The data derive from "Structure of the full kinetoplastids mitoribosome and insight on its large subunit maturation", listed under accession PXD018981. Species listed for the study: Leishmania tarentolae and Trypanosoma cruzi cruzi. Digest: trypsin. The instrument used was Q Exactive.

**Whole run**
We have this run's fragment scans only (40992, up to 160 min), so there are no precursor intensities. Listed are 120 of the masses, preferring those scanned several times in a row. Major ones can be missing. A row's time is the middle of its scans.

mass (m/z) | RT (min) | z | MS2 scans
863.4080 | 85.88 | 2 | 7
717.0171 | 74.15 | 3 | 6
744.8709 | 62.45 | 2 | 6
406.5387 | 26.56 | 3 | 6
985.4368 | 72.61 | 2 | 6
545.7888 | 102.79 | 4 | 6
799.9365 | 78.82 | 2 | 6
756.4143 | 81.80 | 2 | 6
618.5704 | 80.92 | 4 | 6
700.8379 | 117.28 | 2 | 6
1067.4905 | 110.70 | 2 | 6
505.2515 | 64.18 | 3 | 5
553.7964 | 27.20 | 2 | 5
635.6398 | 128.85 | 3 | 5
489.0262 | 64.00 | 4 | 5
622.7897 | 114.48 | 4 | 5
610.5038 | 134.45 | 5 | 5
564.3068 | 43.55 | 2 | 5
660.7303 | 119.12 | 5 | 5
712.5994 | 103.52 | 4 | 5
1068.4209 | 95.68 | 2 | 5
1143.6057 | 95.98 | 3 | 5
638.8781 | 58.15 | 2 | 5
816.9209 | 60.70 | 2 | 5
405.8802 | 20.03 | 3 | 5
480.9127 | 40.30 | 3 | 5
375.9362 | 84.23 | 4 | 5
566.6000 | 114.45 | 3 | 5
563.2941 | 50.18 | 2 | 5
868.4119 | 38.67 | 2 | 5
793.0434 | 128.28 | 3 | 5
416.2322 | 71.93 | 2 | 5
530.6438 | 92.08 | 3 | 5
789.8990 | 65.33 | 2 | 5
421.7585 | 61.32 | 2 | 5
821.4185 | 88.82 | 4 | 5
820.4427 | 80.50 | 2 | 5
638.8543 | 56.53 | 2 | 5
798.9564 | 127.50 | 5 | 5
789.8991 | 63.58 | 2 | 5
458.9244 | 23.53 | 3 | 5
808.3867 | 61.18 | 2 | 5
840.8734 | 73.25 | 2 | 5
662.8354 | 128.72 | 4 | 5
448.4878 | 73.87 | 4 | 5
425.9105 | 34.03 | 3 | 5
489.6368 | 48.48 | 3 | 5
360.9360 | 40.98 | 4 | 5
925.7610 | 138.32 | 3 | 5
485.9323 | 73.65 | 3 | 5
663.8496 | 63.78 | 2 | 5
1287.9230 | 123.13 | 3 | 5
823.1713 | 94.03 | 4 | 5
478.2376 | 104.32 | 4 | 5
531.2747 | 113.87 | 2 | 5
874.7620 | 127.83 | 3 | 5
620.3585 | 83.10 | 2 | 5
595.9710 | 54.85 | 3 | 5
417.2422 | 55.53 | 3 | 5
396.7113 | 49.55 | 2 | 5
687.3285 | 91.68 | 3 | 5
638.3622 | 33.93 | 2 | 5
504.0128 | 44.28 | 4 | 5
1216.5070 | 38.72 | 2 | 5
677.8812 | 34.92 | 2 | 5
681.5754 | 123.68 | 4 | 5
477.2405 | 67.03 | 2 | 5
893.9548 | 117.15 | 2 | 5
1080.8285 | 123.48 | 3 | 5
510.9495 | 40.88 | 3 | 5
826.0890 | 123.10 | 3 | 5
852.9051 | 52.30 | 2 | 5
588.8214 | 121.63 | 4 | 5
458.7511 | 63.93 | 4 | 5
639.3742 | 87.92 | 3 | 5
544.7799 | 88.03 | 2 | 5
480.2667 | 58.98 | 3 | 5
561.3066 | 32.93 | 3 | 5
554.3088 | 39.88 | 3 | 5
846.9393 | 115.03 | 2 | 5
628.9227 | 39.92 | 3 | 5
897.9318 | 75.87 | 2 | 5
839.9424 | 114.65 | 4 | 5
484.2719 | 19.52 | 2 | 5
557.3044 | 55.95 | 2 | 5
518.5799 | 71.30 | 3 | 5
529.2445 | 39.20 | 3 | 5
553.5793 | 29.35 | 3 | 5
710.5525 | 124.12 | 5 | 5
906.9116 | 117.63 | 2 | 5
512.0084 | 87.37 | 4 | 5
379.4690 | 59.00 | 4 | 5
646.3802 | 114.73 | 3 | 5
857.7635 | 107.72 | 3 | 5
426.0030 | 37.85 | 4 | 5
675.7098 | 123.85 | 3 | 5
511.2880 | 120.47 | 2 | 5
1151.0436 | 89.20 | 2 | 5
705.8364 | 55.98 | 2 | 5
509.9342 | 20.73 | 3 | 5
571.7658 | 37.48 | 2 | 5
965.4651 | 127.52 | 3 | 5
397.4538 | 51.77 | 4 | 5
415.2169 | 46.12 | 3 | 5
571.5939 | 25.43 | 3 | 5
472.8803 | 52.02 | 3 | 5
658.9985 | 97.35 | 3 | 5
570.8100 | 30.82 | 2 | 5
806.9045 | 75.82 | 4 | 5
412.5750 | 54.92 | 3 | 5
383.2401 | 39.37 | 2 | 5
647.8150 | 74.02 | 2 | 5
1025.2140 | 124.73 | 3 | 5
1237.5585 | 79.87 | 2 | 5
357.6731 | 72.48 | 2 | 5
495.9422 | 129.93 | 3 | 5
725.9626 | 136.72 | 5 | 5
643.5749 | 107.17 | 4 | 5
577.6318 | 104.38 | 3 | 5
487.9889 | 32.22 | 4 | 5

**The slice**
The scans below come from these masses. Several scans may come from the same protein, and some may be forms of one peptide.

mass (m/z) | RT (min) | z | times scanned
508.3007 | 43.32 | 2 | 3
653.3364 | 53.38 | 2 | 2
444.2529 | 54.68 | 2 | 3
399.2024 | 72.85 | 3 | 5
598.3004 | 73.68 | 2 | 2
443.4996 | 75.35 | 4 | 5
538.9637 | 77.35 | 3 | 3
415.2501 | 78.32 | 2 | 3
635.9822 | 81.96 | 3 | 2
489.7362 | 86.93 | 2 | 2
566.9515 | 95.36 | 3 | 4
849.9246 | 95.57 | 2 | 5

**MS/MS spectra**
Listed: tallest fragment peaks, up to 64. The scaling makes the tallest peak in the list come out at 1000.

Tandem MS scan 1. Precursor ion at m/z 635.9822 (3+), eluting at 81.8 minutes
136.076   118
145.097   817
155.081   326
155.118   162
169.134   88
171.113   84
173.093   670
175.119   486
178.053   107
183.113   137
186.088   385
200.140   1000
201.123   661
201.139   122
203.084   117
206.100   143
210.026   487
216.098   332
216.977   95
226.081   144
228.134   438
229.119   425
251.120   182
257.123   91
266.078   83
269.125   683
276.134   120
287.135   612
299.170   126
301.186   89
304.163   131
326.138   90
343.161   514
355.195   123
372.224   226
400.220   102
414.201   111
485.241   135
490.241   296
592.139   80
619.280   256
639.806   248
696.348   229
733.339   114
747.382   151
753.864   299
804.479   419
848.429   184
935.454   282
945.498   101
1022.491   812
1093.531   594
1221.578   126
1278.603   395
Peaks accounted for: 145.10 (a2), 155.08 (b2-H2O), 171.11 (int(IG)), 173.09 (b2), 175.12 (y1), 186.09 (int(GQ)), 200.14 (int(NI-CO)), 201.12 (int(ID-CO)), 216.10 (int(TN)), 228.13 (int(NI)), 229.12 (int(ID)), 257.12 (int(GQA)), 269.13 (b3-H2O), 287.14 (b3), 299.17 (int(IGQ)), 304.16 (y2), 343.16 (int(NID)), 372.22 (a4), 400.22 (b4), 414.20 (int(DIGQ)), 490.24 (y3), 619.28 (y4), 639.81 (y11++), 696.35 (y12++), 747.38 (y5), 753.86 (y13++), 848.43 (y6), 935.45 (y7), 1022.49 (y8), 1093.53 (y9), 1221.58 (y10), 1278.60 (y11)
Ranked matches:
1. ATNIDIGQASSTKEWER (0.99)
Source protein: Uncharacterized protein (LtaPh_2101100, A0A640KF63)

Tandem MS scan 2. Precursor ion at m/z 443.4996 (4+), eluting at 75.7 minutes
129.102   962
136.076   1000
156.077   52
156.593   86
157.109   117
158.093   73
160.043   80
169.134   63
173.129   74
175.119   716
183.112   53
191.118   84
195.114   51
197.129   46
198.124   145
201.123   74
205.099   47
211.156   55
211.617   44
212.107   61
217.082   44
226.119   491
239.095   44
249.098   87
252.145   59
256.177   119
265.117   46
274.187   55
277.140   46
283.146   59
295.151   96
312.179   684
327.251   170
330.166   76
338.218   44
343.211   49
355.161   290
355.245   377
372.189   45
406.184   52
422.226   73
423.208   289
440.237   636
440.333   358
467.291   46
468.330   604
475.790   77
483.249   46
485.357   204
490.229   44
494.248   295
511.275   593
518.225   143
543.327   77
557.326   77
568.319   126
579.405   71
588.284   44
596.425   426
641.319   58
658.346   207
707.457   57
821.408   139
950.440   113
Peaks accounted for: 136.08 (Y immonium), 156.59 (y2++), 157.11 (y1-H2O), 158.09 (y1-NH3), 175.12 (y1), 198.12 (int(PQ-CO)), 212.11 (y3-NH3++), 226.12 (int(PQ)), 256.18 (b2), 295.15 (y2-NH3), 312.18 (y2), 327.25 (a3), 338.22 (b3-NH3), 355.16 (int(PQE)), 355.25 (b3), 422.23 (y3-H2O), 423.21 (y3-NH3), 440.24 (y3), 440.33 (a4), 468.33 (b4), 475.79 (b8++), 494.25 (y4-NH3), 511.28 (y4), 518.23 (int(PQEY)), 557.33 (b9++), 588.28 (y9++), 596.43 (b5), 641.32 (y5-NH3), 658.35 (y5), 821.41 (y6), 950.44 (y7)
Ranked matches:
1. RVVLKPQEYFAQHR (0.99)
Source protein: Uncharacterized protein (LtaPh_2101100, A0A640KF63)

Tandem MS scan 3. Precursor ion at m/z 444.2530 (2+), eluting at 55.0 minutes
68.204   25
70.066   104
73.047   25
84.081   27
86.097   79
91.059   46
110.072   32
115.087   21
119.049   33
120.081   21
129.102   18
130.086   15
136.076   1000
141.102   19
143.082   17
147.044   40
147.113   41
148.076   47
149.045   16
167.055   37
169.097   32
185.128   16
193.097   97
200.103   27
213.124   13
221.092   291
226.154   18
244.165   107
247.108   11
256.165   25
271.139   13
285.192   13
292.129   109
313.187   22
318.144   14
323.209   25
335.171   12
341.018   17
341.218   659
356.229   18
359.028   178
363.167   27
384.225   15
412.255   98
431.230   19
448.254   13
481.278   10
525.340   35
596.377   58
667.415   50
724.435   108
Peaks accounted for: 70.07 (P immonium), 84.08 (K-NH3 immonium), 86.10 (L/I immonium), 115.09 (int(AA-CO)), 129.10 (y1-H2O), 130.09 (y1-NH3), 136.08 (Y immonium), 141.10 (int(AP-CO)), 143.08 (int(AA)), 147.11 (y1), 169.10 (int(AP)), 185.13 (int(AL)), 193.10 (a2), 200.10 (int(GAA)), 221.09 (b2), 226.15 (y2-H2O), 244.17 (y2), 256.17 (int(AAL)), 292.13 (b3), 313.19 (int(GAAL)), 323.21 (y3-H2O), 335.17 (a4), 341.22 (y3), 363.17 (b4), 412.26 (y4), 525.34 (y5), 596.38 (y6), 667.42 (y7), 724.44 (y8)
Ranked matches:
1. YGAALAPPK (0.99)
Source protein: Uncharacterized protein (LtaPh_2101100, A0A640KF63)

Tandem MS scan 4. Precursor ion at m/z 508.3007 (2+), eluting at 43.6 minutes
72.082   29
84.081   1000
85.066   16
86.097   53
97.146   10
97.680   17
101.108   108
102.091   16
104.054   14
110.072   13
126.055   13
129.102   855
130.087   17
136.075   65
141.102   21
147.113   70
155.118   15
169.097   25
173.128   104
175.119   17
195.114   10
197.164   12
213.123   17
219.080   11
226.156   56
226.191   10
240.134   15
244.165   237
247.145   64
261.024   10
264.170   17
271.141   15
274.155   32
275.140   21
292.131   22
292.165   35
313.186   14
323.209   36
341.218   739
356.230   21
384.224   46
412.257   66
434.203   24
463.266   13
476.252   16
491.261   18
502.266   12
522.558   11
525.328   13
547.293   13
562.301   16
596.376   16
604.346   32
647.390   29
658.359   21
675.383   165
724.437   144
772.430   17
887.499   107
Compared with scan 3, this peptide measures about 128.10 Da heavier. Shared peaks include that scan's y1, y2, y3, y4, y6 and y8. Shifted by that mass: that scan's b4 to 491.26 (b5 here).
Peaks accounted for: 84.08 (K-NH3 immonium), 86.10 (L/I immonium), 101.11 (a1), 129.10 (y1-H2O), 130.09 (y1-NH3), 136.08 (Y immonium), 141.10 (int(AP-CO)), 147.11 (y1), 169.10 (int(AP)), 195.11 (int(PP)), 226.16 (y2-H2O), 244.17 (y2), 264.17 (a2), 274.16 (b2-H2O), 275.14 (b2-NH3), 292.13 (int(YGA)), 292.17 (b2), 313.19 (int(GAAL)), 323.21 (y3-H2O), 341.22 (y3), 412.26 (y4), 463.27 (a5), 491.26 (b5), 596.38 (y6), 604.35 (b6), 647.39 (a7), 658.36 (b7-NH3), 675.38 (b7), 724.44 (y8), 772.43 (b8), 887.50 (y9)
Ranked matches:
1. KYGAALAPPK (0.99)
Source protein: Uncharacterized protein (LtaPh_2101100, A0A640KF63)

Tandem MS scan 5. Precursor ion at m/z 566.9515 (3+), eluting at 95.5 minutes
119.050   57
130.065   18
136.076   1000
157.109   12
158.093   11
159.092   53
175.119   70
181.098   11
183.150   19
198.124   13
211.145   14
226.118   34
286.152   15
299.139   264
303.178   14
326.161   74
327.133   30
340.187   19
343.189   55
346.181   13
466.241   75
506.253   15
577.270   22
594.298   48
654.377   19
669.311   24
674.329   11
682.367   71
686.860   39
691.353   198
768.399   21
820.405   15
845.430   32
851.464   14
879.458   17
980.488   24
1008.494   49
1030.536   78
Peaks accounted for: 136.08 (Y immonium), 157.11 (y1-H2O), 158.09 (y1-NH3), 159.09 (W immonium), 175.12 (y1), 183.15 (int(PI-CO)), 198.12 (int(PQ-CO)), 211.15 (int(PI)), 226.12 (int(PQ)), 286.15 (y2-NH3), 299.14 (a2), 303.18 (y2), 326.16 (b4-H2O++), 327.13 (b2), 340.19 (int(PIE)), 343.19 (int(WR)), 346.18 (y5++), 466.24 (y3), 506.25 (int(YWR)), 577.27 (y4-NH3), 594.30 (y4), 669.31 (b4), 674.33 (y5-NH3), 686.86 (y10++), 691.35 (y5), 768.40 (y11++), 820.41 (y6), 879.46 (b6), 1008.49 (b7), 1030.54 (y8)
Ranked matches:
1. YYWRPIEPQYQR (0.99)
Source protein: Uncharacterized protein (LtaPh_2101100, A0A640KF63)

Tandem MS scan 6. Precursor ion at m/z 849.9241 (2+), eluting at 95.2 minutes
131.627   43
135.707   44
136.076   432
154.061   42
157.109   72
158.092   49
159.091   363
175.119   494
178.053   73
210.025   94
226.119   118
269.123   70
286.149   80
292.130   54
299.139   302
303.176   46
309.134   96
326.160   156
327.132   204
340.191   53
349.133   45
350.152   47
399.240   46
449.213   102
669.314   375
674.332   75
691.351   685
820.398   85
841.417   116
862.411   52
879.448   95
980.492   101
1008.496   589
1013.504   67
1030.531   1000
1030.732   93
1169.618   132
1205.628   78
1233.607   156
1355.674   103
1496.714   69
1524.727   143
Same neutral mass as scan 5, in a different charge state and at about the same time. Recurring here: scan 5's b4, b6, b7, y1, y2, y5, y6 and y8.
Peaks accounted for: 136.08 (Y immonium), 157.11 (y1-H2O), 158.09 (y1-NH3), 159.09 (W immonium), 175.12 (y1), 226.12 (int(PQ)), 286.15 (y2-NH3), 292.13 (int(QY)), 299.14 (a2), 303.18 (y2), 327.13 (b2), 350.15 (int(YW)), 449.21 (y3-NH3), 669.31 (b4), 674.33 (y5-NH3), 691.35 (y5), 820.40 (y6), 841.42 (p-NH3++), 879.45 (b6), 980.49 (a7), 1008.50 (b7), 1013.50 (y8-NH3), 1030.53 (y8), 1169.62 (y9-NH3), 1233.61 (b9), 1355.67 (y10-NH3), 1524.73 (b11)
Ranked matches:
1. YYWRPIEPQYQR (0.99)
Source protein: Uncharacterized protein (LtaPh_2101100, A0A640KF63)

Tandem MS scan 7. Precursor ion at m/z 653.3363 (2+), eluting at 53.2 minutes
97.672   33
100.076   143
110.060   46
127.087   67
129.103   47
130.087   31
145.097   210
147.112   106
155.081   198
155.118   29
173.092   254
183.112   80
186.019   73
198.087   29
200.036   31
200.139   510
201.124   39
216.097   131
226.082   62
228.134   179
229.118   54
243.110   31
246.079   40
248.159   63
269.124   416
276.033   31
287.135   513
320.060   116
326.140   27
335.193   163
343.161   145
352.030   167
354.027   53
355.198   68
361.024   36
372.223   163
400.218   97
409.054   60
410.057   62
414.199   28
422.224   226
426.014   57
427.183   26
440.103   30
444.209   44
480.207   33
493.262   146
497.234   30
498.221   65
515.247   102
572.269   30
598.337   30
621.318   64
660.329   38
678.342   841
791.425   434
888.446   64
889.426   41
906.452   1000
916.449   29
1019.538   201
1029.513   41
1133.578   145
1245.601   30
Compared with scan 1, the neutral mass is about 600.27 Da lighter. Recurring here: that scan's b2, b3 and b4. Moved by the same mass: scan 1's y5 to 147.11 (y1 here), y6 to 248.16 (y2 here), y7 to 335.19 (y3 here), y8 to 422.22 (y4 here), y9 to 493.26 (y5 here).
Peaks accounted for: 129.10 (y1-H2O), 130.09 (y1-NH3), 145.10 (a2), 147.11 (y1), 155.08 (b2-H2O), 173.09 (b2), 198.09 (int(TN-H2O)), 200.14 (int(NI-CO)), 201.12 (int(ID-CO)), 216.10 (int(TN)), 228.13 (int(NI)), 229.12 (int(ID)), 248.16 (y2), 269.12 (b3-H2O), 287.14 (b3), 335.19 (y3), 343.16 (int(NID)), 372.22 (a4), 400.22 (b4), 414.20 (int(DIGQ)), 422.22 (y4), 444.21 (int(TNID)), 493.26 (y5), 497.23 (b5-H2O), 498.22 (b5-NH3), 515.25 (b5), 621.32 (y6), 660.33 (y7-H2O), 678.34 (y7), 791.43 (y8), 888.45 (y9-H2O), 889.43 (y9-NH3), 906.45 (y9), 1019.54 (y10), 1133.58 (y11)
Ranked matches:
1. ATNIDIGQASSTK (0.99)
Source protein: Uncharacterized protein (LtaPh_2101100, A0A640KF63)

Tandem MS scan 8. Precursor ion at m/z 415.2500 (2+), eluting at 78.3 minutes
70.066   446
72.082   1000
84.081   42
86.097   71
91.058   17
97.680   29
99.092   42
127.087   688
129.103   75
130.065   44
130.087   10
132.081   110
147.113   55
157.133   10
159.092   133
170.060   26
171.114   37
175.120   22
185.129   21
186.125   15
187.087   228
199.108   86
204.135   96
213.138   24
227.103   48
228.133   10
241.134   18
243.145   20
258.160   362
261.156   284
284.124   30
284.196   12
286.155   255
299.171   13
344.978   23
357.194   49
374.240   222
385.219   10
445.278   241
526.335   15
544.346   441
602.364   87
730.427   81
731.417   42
Peaks accounted for: 72.08 (V immonium), 84.08 (K-NH3 immonium), 86.10 (L/I immonium), 129.10 (y1-H2O), 130.09 (y1-NH3), 147.11 (y1), 157.13 (int(AL-CO)), 159.09 (W immonium), 171.11 (int(VA)), 185.13 (int(AL)), 186.13 (y2-H2O), 204.14 (y2), 228.13 (int(LGG)), 243.15 (y3-H2O), 258.16 (a2), 261.16 (y3), 284.20 (int(VAL)), 286.16 (b2), 299.17 (int(ALGG)), 357.19 (int(WVA)), 374.24 (y4), 385.22 (b3), 445.28 (y5), 544.35 (y6), 730.43 (y7)
Ranked matches:
1. VWVALGGK (0.99)
Source protein: Uncharacterized protein (LtaPh_2101100, A0A640KF63)

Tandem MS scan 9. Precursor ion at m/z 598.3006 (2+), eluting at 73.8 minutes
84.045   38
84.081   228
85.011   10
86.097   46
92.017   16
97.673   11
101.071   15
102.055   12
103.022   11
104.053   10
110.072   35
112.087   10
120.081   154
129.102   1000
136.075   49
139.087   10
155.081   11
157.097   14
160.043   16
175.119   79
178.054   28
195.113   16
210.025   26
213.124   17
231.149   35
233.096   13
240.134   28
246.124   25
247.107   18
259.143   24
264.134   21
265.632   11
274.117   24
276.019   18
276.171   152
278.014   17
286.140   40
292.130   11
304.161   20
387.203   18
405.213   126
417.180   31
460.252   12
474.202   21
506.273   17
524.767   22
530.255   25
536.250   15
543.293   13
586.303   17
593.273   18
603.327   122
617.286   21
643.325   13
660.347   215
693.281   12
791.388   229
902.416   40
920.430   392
Peaks accounted for: 84.05 (E-H2O immonium), 84.08 (K-NH3 immonium), 102.06 (E immonium), 104.05 (M immonium), 112.09 (R-NH3 immonium), 120.08 (F immonium), 155.08 (int(GP)), 175.12 (y1), 195.11 (int(PP)), 259.14 (b2-NH3), 276.17 (b2), 387.20 (b3-H2O), 405.21 (b3), 506.27 (y4), 524.77 (y9++), 536.25 (b4), 586.30 (y5-NH3), 593.27 (b5), 603.33 (y5), 643.33 (y6-NH3), 660.35 (y6), 791.39 (y7), 902.42 (y8-H2O), 920.43 (y8)
Ranked matches:
1. FKEMGPPFSR (0.99)
Source protein: Uncharacterized protein (LtaPh_2101100, A0A640KF63)

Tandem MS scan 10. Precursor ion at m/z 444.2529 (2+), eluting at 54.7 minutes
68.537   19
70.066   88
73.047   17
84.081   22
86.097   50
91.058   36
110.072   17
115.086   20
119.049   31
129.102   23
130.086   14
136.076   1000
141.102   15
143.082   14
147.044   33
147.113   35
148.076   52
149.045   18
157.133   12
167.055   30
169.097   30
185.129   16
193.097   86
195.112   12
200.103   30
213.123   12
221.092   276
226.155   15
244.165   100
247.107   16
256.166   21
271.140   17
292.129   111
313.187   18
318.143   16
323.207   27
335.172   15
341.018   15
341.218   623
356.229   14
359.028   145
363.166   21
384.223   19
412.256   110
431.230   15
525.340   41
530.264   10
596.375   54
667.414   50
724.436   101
The same precursor as scan 3 and at about the same time. Shared peaks include that scan's y1, y2, y3, y4, y5, y6, y7 and y8.
Peaks accounted for: 70.07 (P immonium), 84.08 (K-NH3 immonium), 86.10 (L/I immonium), 115.09 (int(AA-CO)), 129.10 (y1-H2O), 130.09 (y1-NH3), 136.08 (Y immonium), 141.10 (int(AP-CO)), 143.08 (int(AA)), 147.11 (y1), 157.13 (int(AL-CO)), 169.10 (int(AP)), 185.13 (int(AL)), 193.10 (a2), 195.11 (int(PP)), 200.10 (int(GAA)), 221.09 (b2), 226.16 (y2-H2O), 244.17 (y2), 256.17 (int(AAL)), 292.13 (b3), 313.19 (int(GAAL)), 323.21 (y3-H2O), 335.17 (a4), 341.22 (y3), 363.17 (b4), 412.26 (y4), 525.34 (y5), 596.38 (y6), 667.41 (y7), 724.44 (y8)
Ranked matches:
1. YGAALAPPK (0.99)
Source protein: Uncharacterized protein (LtaPh_2101100, A0A640KF63)

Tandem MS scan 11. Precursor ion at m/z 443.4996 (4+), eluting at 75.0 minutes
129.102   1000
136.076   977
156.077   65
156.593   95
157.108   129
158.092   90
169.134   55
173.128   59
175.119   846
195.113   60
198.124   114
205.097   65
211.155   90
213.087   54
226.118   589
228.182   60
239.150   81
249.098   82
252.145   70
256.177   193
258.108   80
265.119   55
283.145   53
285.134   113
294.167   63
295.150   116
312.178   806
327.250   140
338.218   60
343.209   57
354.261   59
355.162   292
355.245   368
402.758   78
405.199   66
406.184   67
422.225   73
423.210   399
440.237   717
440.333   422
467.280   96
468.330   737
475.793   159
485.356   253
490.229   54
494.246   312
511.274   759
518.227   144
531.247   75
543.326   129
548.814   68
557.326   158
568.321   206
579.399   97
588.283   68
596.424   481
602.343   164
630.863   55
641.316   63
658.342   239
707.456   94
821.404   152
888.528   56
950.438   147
Same precursor as scan 2. Shared peaks include that scan's y1, y2, y2++, y3, y4, y5, y6 and y9++.
Peaks accounted for: 136.08 (Y immonium), 156.59 (y2++), 157.11 (y1-H2O), 158.09 (y1-NH3), 175.12 (y1), 198.12 (int(PQ-CO)), 226.12 (int(PQ)), 228.18 (a2), 239.15 (b2-NH3), 256.18 (b2), 258.11 (int(QE)), 294.17 (y2-H2O), 295.15 (y2-NH3), 312.18 (y2), 327.25 (a3), 338.22 (b3-NH3), 355.16 (int(PQE)), 355.25 (b3), 402.76 (b7-NH3++), 422.23 (y3-H2O), 423.21 (y3-NH3), 440.24 (y3), 440.33 (a4), 467.28 (b8-NH3++), 468.33 (b4), 475.79 (b8++), 494.25 (y4-NH3), 511.27 (y4), 518.23 (int(PQEY)), 531.25 (y8-NH3++), 548.81 (b9-NH3++), 557.33 (b9++), 579.40 (b5-NH3), 588.28 (y9++), 596.42 (b5), 630.86 (b10++), 641.32 (y5-NH3), 658.34 (y5), 821.40 (y6)
Ranked matches:
1. RVVLKPQEYFAQHR (0.99)
Source protein: Uncharacterized protein (LtaPh_2101100, A0A640KF63)

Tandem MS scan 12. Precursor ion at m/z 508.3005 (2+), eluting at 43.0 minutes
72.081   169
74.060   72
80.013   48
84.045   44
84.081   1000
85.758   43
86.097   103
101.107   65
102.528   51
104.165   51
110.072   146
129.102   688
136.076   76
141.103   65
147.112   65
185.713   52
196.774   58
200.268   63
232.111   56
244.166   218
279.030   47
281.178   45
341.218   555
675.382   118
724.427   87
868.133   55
The same precursor as scan 4. Recurring here: scan 4's b7, y1, y2, y3 and y8.
Peaks accounted for: 84.08 (K-NH3 immonium), 86.10 (L/I immonium), 101.11 (a1), 129.10 (y1-H2O), 136.08 (Y immonium), 147.11 (y1), 244.17 (y2), 341.22 (y3), 675.38 (b7), 724.43 (y8)
Ranked matches:
1. KYGAALAPPK (0.90)
Source protein: Uncharacterized protein (LtaPh_2101100, A0A640KF63)

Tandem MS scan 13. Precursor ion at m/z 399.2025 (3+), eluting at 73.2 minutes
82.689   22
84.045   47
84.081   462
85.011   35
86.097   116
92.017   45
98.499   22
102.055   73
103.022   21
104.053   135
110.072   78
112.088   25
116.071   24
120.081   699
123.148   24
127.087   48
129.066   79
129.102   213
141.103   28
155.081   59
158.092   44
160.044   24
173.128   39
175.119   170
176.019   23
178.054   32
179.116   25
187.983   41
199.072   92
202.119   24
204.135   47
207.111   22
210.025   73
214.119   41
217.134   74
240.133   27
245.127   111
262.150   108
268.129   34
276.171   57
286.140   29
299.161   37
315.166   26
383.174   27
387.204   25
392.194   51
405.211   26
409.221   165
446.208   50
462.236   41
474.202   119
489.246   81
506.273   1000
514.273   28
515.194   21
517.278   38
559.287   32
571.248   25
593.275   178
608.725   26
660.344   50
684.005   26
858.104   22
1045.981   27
Same neutral mass as scan 9, in a different charge state. The peaks in common include scan 9's b2, b3, b5, y1, y4 and y6.
Peaks accounted for: 84.05 (E-H2O immonium), 84.08 (K-NH3 immonium), 102.06 (E immonium), 104.05 (M immonium), 112.09 (R-NH3 immonium), 120.08 (F immonium), 127.09 (int(GP-CO)), 155.08 (int(GP)), 158.09 (y1-NH3), 175.12 (y1), 245.13 (y2-NH3), 262.15 (y2), 276.17 (b2), 383.17 (int(MGPP)), 387.20 (b3-H2O), 392.19 (y3-NH3), 405.21 (b3), 409.22 (y3), 446.21 (int(KEMG)), 489.25 (y4-NH3), 506.27 (y4), 593.28 (b5), 660.34 (y6)
Ranked matches:
1. FKEMGPPFSR (0.98)
Source protein: Uncharacterized protein (LtaPh_2101100, A0A640KF63)

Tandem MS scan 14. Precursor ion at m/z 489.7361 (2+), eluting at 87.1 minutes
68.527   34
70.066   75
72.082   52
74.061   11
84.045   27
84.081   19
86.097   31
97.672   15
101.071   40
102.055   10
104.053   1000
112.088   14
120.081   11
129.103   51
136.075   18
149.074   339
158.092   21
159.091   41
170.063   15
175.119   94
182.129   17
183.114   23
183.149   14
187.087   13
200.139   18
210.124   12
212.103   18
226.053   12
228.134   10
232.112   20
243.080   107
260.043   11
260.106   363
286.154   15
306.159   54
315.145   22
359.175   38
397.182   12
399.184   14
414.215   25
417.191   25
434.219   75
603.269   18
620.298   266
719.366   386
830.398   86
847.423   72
Peaks accounted for: 72.08 (V immonium), 84.05 (Q-NH3 immonium), 101.07 (Q immonium), 104.05 (M immonium), 112.09 (R-NH3 immonium), 158.09 (y1-NH3), 159.09 (W immonium), 175.12 (y1), 200.14 (int(QV-CO)), 228.13 (int(QV)), 232.11 (a2), 243.08 (b2-NH3), 260.11 (b2), 286.15 (int(VW)), 306.16 (y2), 315.15 (int(WQ)), 359.18 (b3), 414.22 (int(QVW)), 417.19 (y3-NH3), 434.22 (y3), 603.27 (y4-NH3), 620.30 (y4), 719.37 (y5), 830.40 (y6-NH3), 847.42 (y6)
Ranked matches:
1. MQVWQMR (0.99)
Source protein: Uncharacterized protein (LtaPh_2101100, A0A640KF63)

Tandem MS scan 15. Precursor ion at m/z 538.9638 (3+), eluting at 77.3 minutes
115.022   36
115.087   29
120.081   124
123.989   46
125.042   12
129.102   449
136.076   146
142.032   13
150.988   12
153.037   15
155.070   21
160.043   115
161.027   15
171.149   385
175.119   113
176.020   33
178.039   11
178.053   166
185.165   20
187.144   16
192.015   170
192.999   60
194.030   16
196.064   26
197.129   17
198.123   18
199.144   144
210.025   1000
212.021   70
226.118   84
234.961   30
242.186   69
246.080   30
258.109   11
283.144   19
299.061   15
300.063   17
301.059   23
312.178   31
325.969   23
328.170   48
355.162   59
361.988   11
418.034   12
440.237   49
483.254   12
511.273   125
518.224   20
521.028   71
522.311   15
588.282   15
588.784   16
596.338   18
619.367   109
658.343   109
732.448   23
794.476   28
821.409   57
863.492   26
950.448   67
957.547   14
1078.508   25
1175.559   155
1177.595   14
Against scan 2, this peptide measures about 156.10 Da lighter. Shared peaks include that scan's y1, y2, y3, y4, y5, y6, y7 and y9++. Shifted by that mass: that scan's b3 to 199.14 (b2 here).
Peaks accounted for: 120.08 (F immonium), 136.08 (Y immonium), 171.15 (a2), 175.12 (y1), 199.14 (b2), 312.18 (y2), 355.16 (int(PQE)), 440.24 (y3), 483.25 (int(KPQE)), 511.27 (y4), 518.22 (int(PQEY)), 588.28 (y9++), 588.78 (y9++ isotope), 658.34 (y5), 794.48 (b7), 821.41 (y6), 950.45 (y7), 957.55 (b8), 1078.51 (y8), 1175.56 (y9)
Ranked matches:
1. VVLKPQEYFAQHR (0.99)
Source protein: Uncharacterized protein (LtaPh_2101100, A0A640KF63)

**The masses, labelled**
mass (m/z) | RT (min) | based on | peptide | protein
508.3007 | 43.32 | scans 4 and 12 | KYGAALAPPK | Uncharacterized protein (A0A640KF63)
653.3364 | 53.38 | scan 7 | ATNIDIGQASSTK | Uncharacterized protein (A0A640KF63)
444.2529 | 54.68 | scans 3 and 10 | YGAALAPPK | Uncharacterized protein (A0A640KF63)
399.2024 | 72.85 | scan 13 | FKEMGPPFSR | Uncharacterized protein (A0A640KF63)
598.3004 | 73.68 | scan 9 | FKEMGPPFSR | Uncharacterized protein (A0A640KF63)
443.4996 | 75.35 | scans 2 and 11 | RVVLKPQEYFAQHR | Uncharacterized protein (A0A640KF63)
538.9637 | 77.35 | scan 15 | VVLKPQEYFAQHR | Uncharacterized protein (A0A640KF63)
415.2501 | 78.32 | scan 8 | VWVALGGK | Uncharacterized protein (A0A640KF63)
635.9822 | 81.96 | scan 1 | ATNIDIGQASSTKEWER | Uncharacterized protein (A0A640KF63)
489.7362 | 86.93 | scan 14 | MQVWQMR | Uncharacterized protein (A0A640KF63)
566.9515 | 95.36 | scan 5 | YYWRPIEPQYQR | Uncharacterized protein (A0A640KF63)
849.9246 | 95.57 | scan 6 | YYWRPIEPQYQR | Uncharacterized protein (A0A640KF63)

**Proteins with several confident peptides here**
- Scans 1, 2, 3, 4, 5, 6, 7, 8, 9, 10, 11, 12, 13, 14 and 15: 10 peptides of Uncharacterized protein (LtaPh_2101100, A0A640KF63). These scans cover residues 23-61, 78-89, 112-128 and 133-142 of its 151 residues.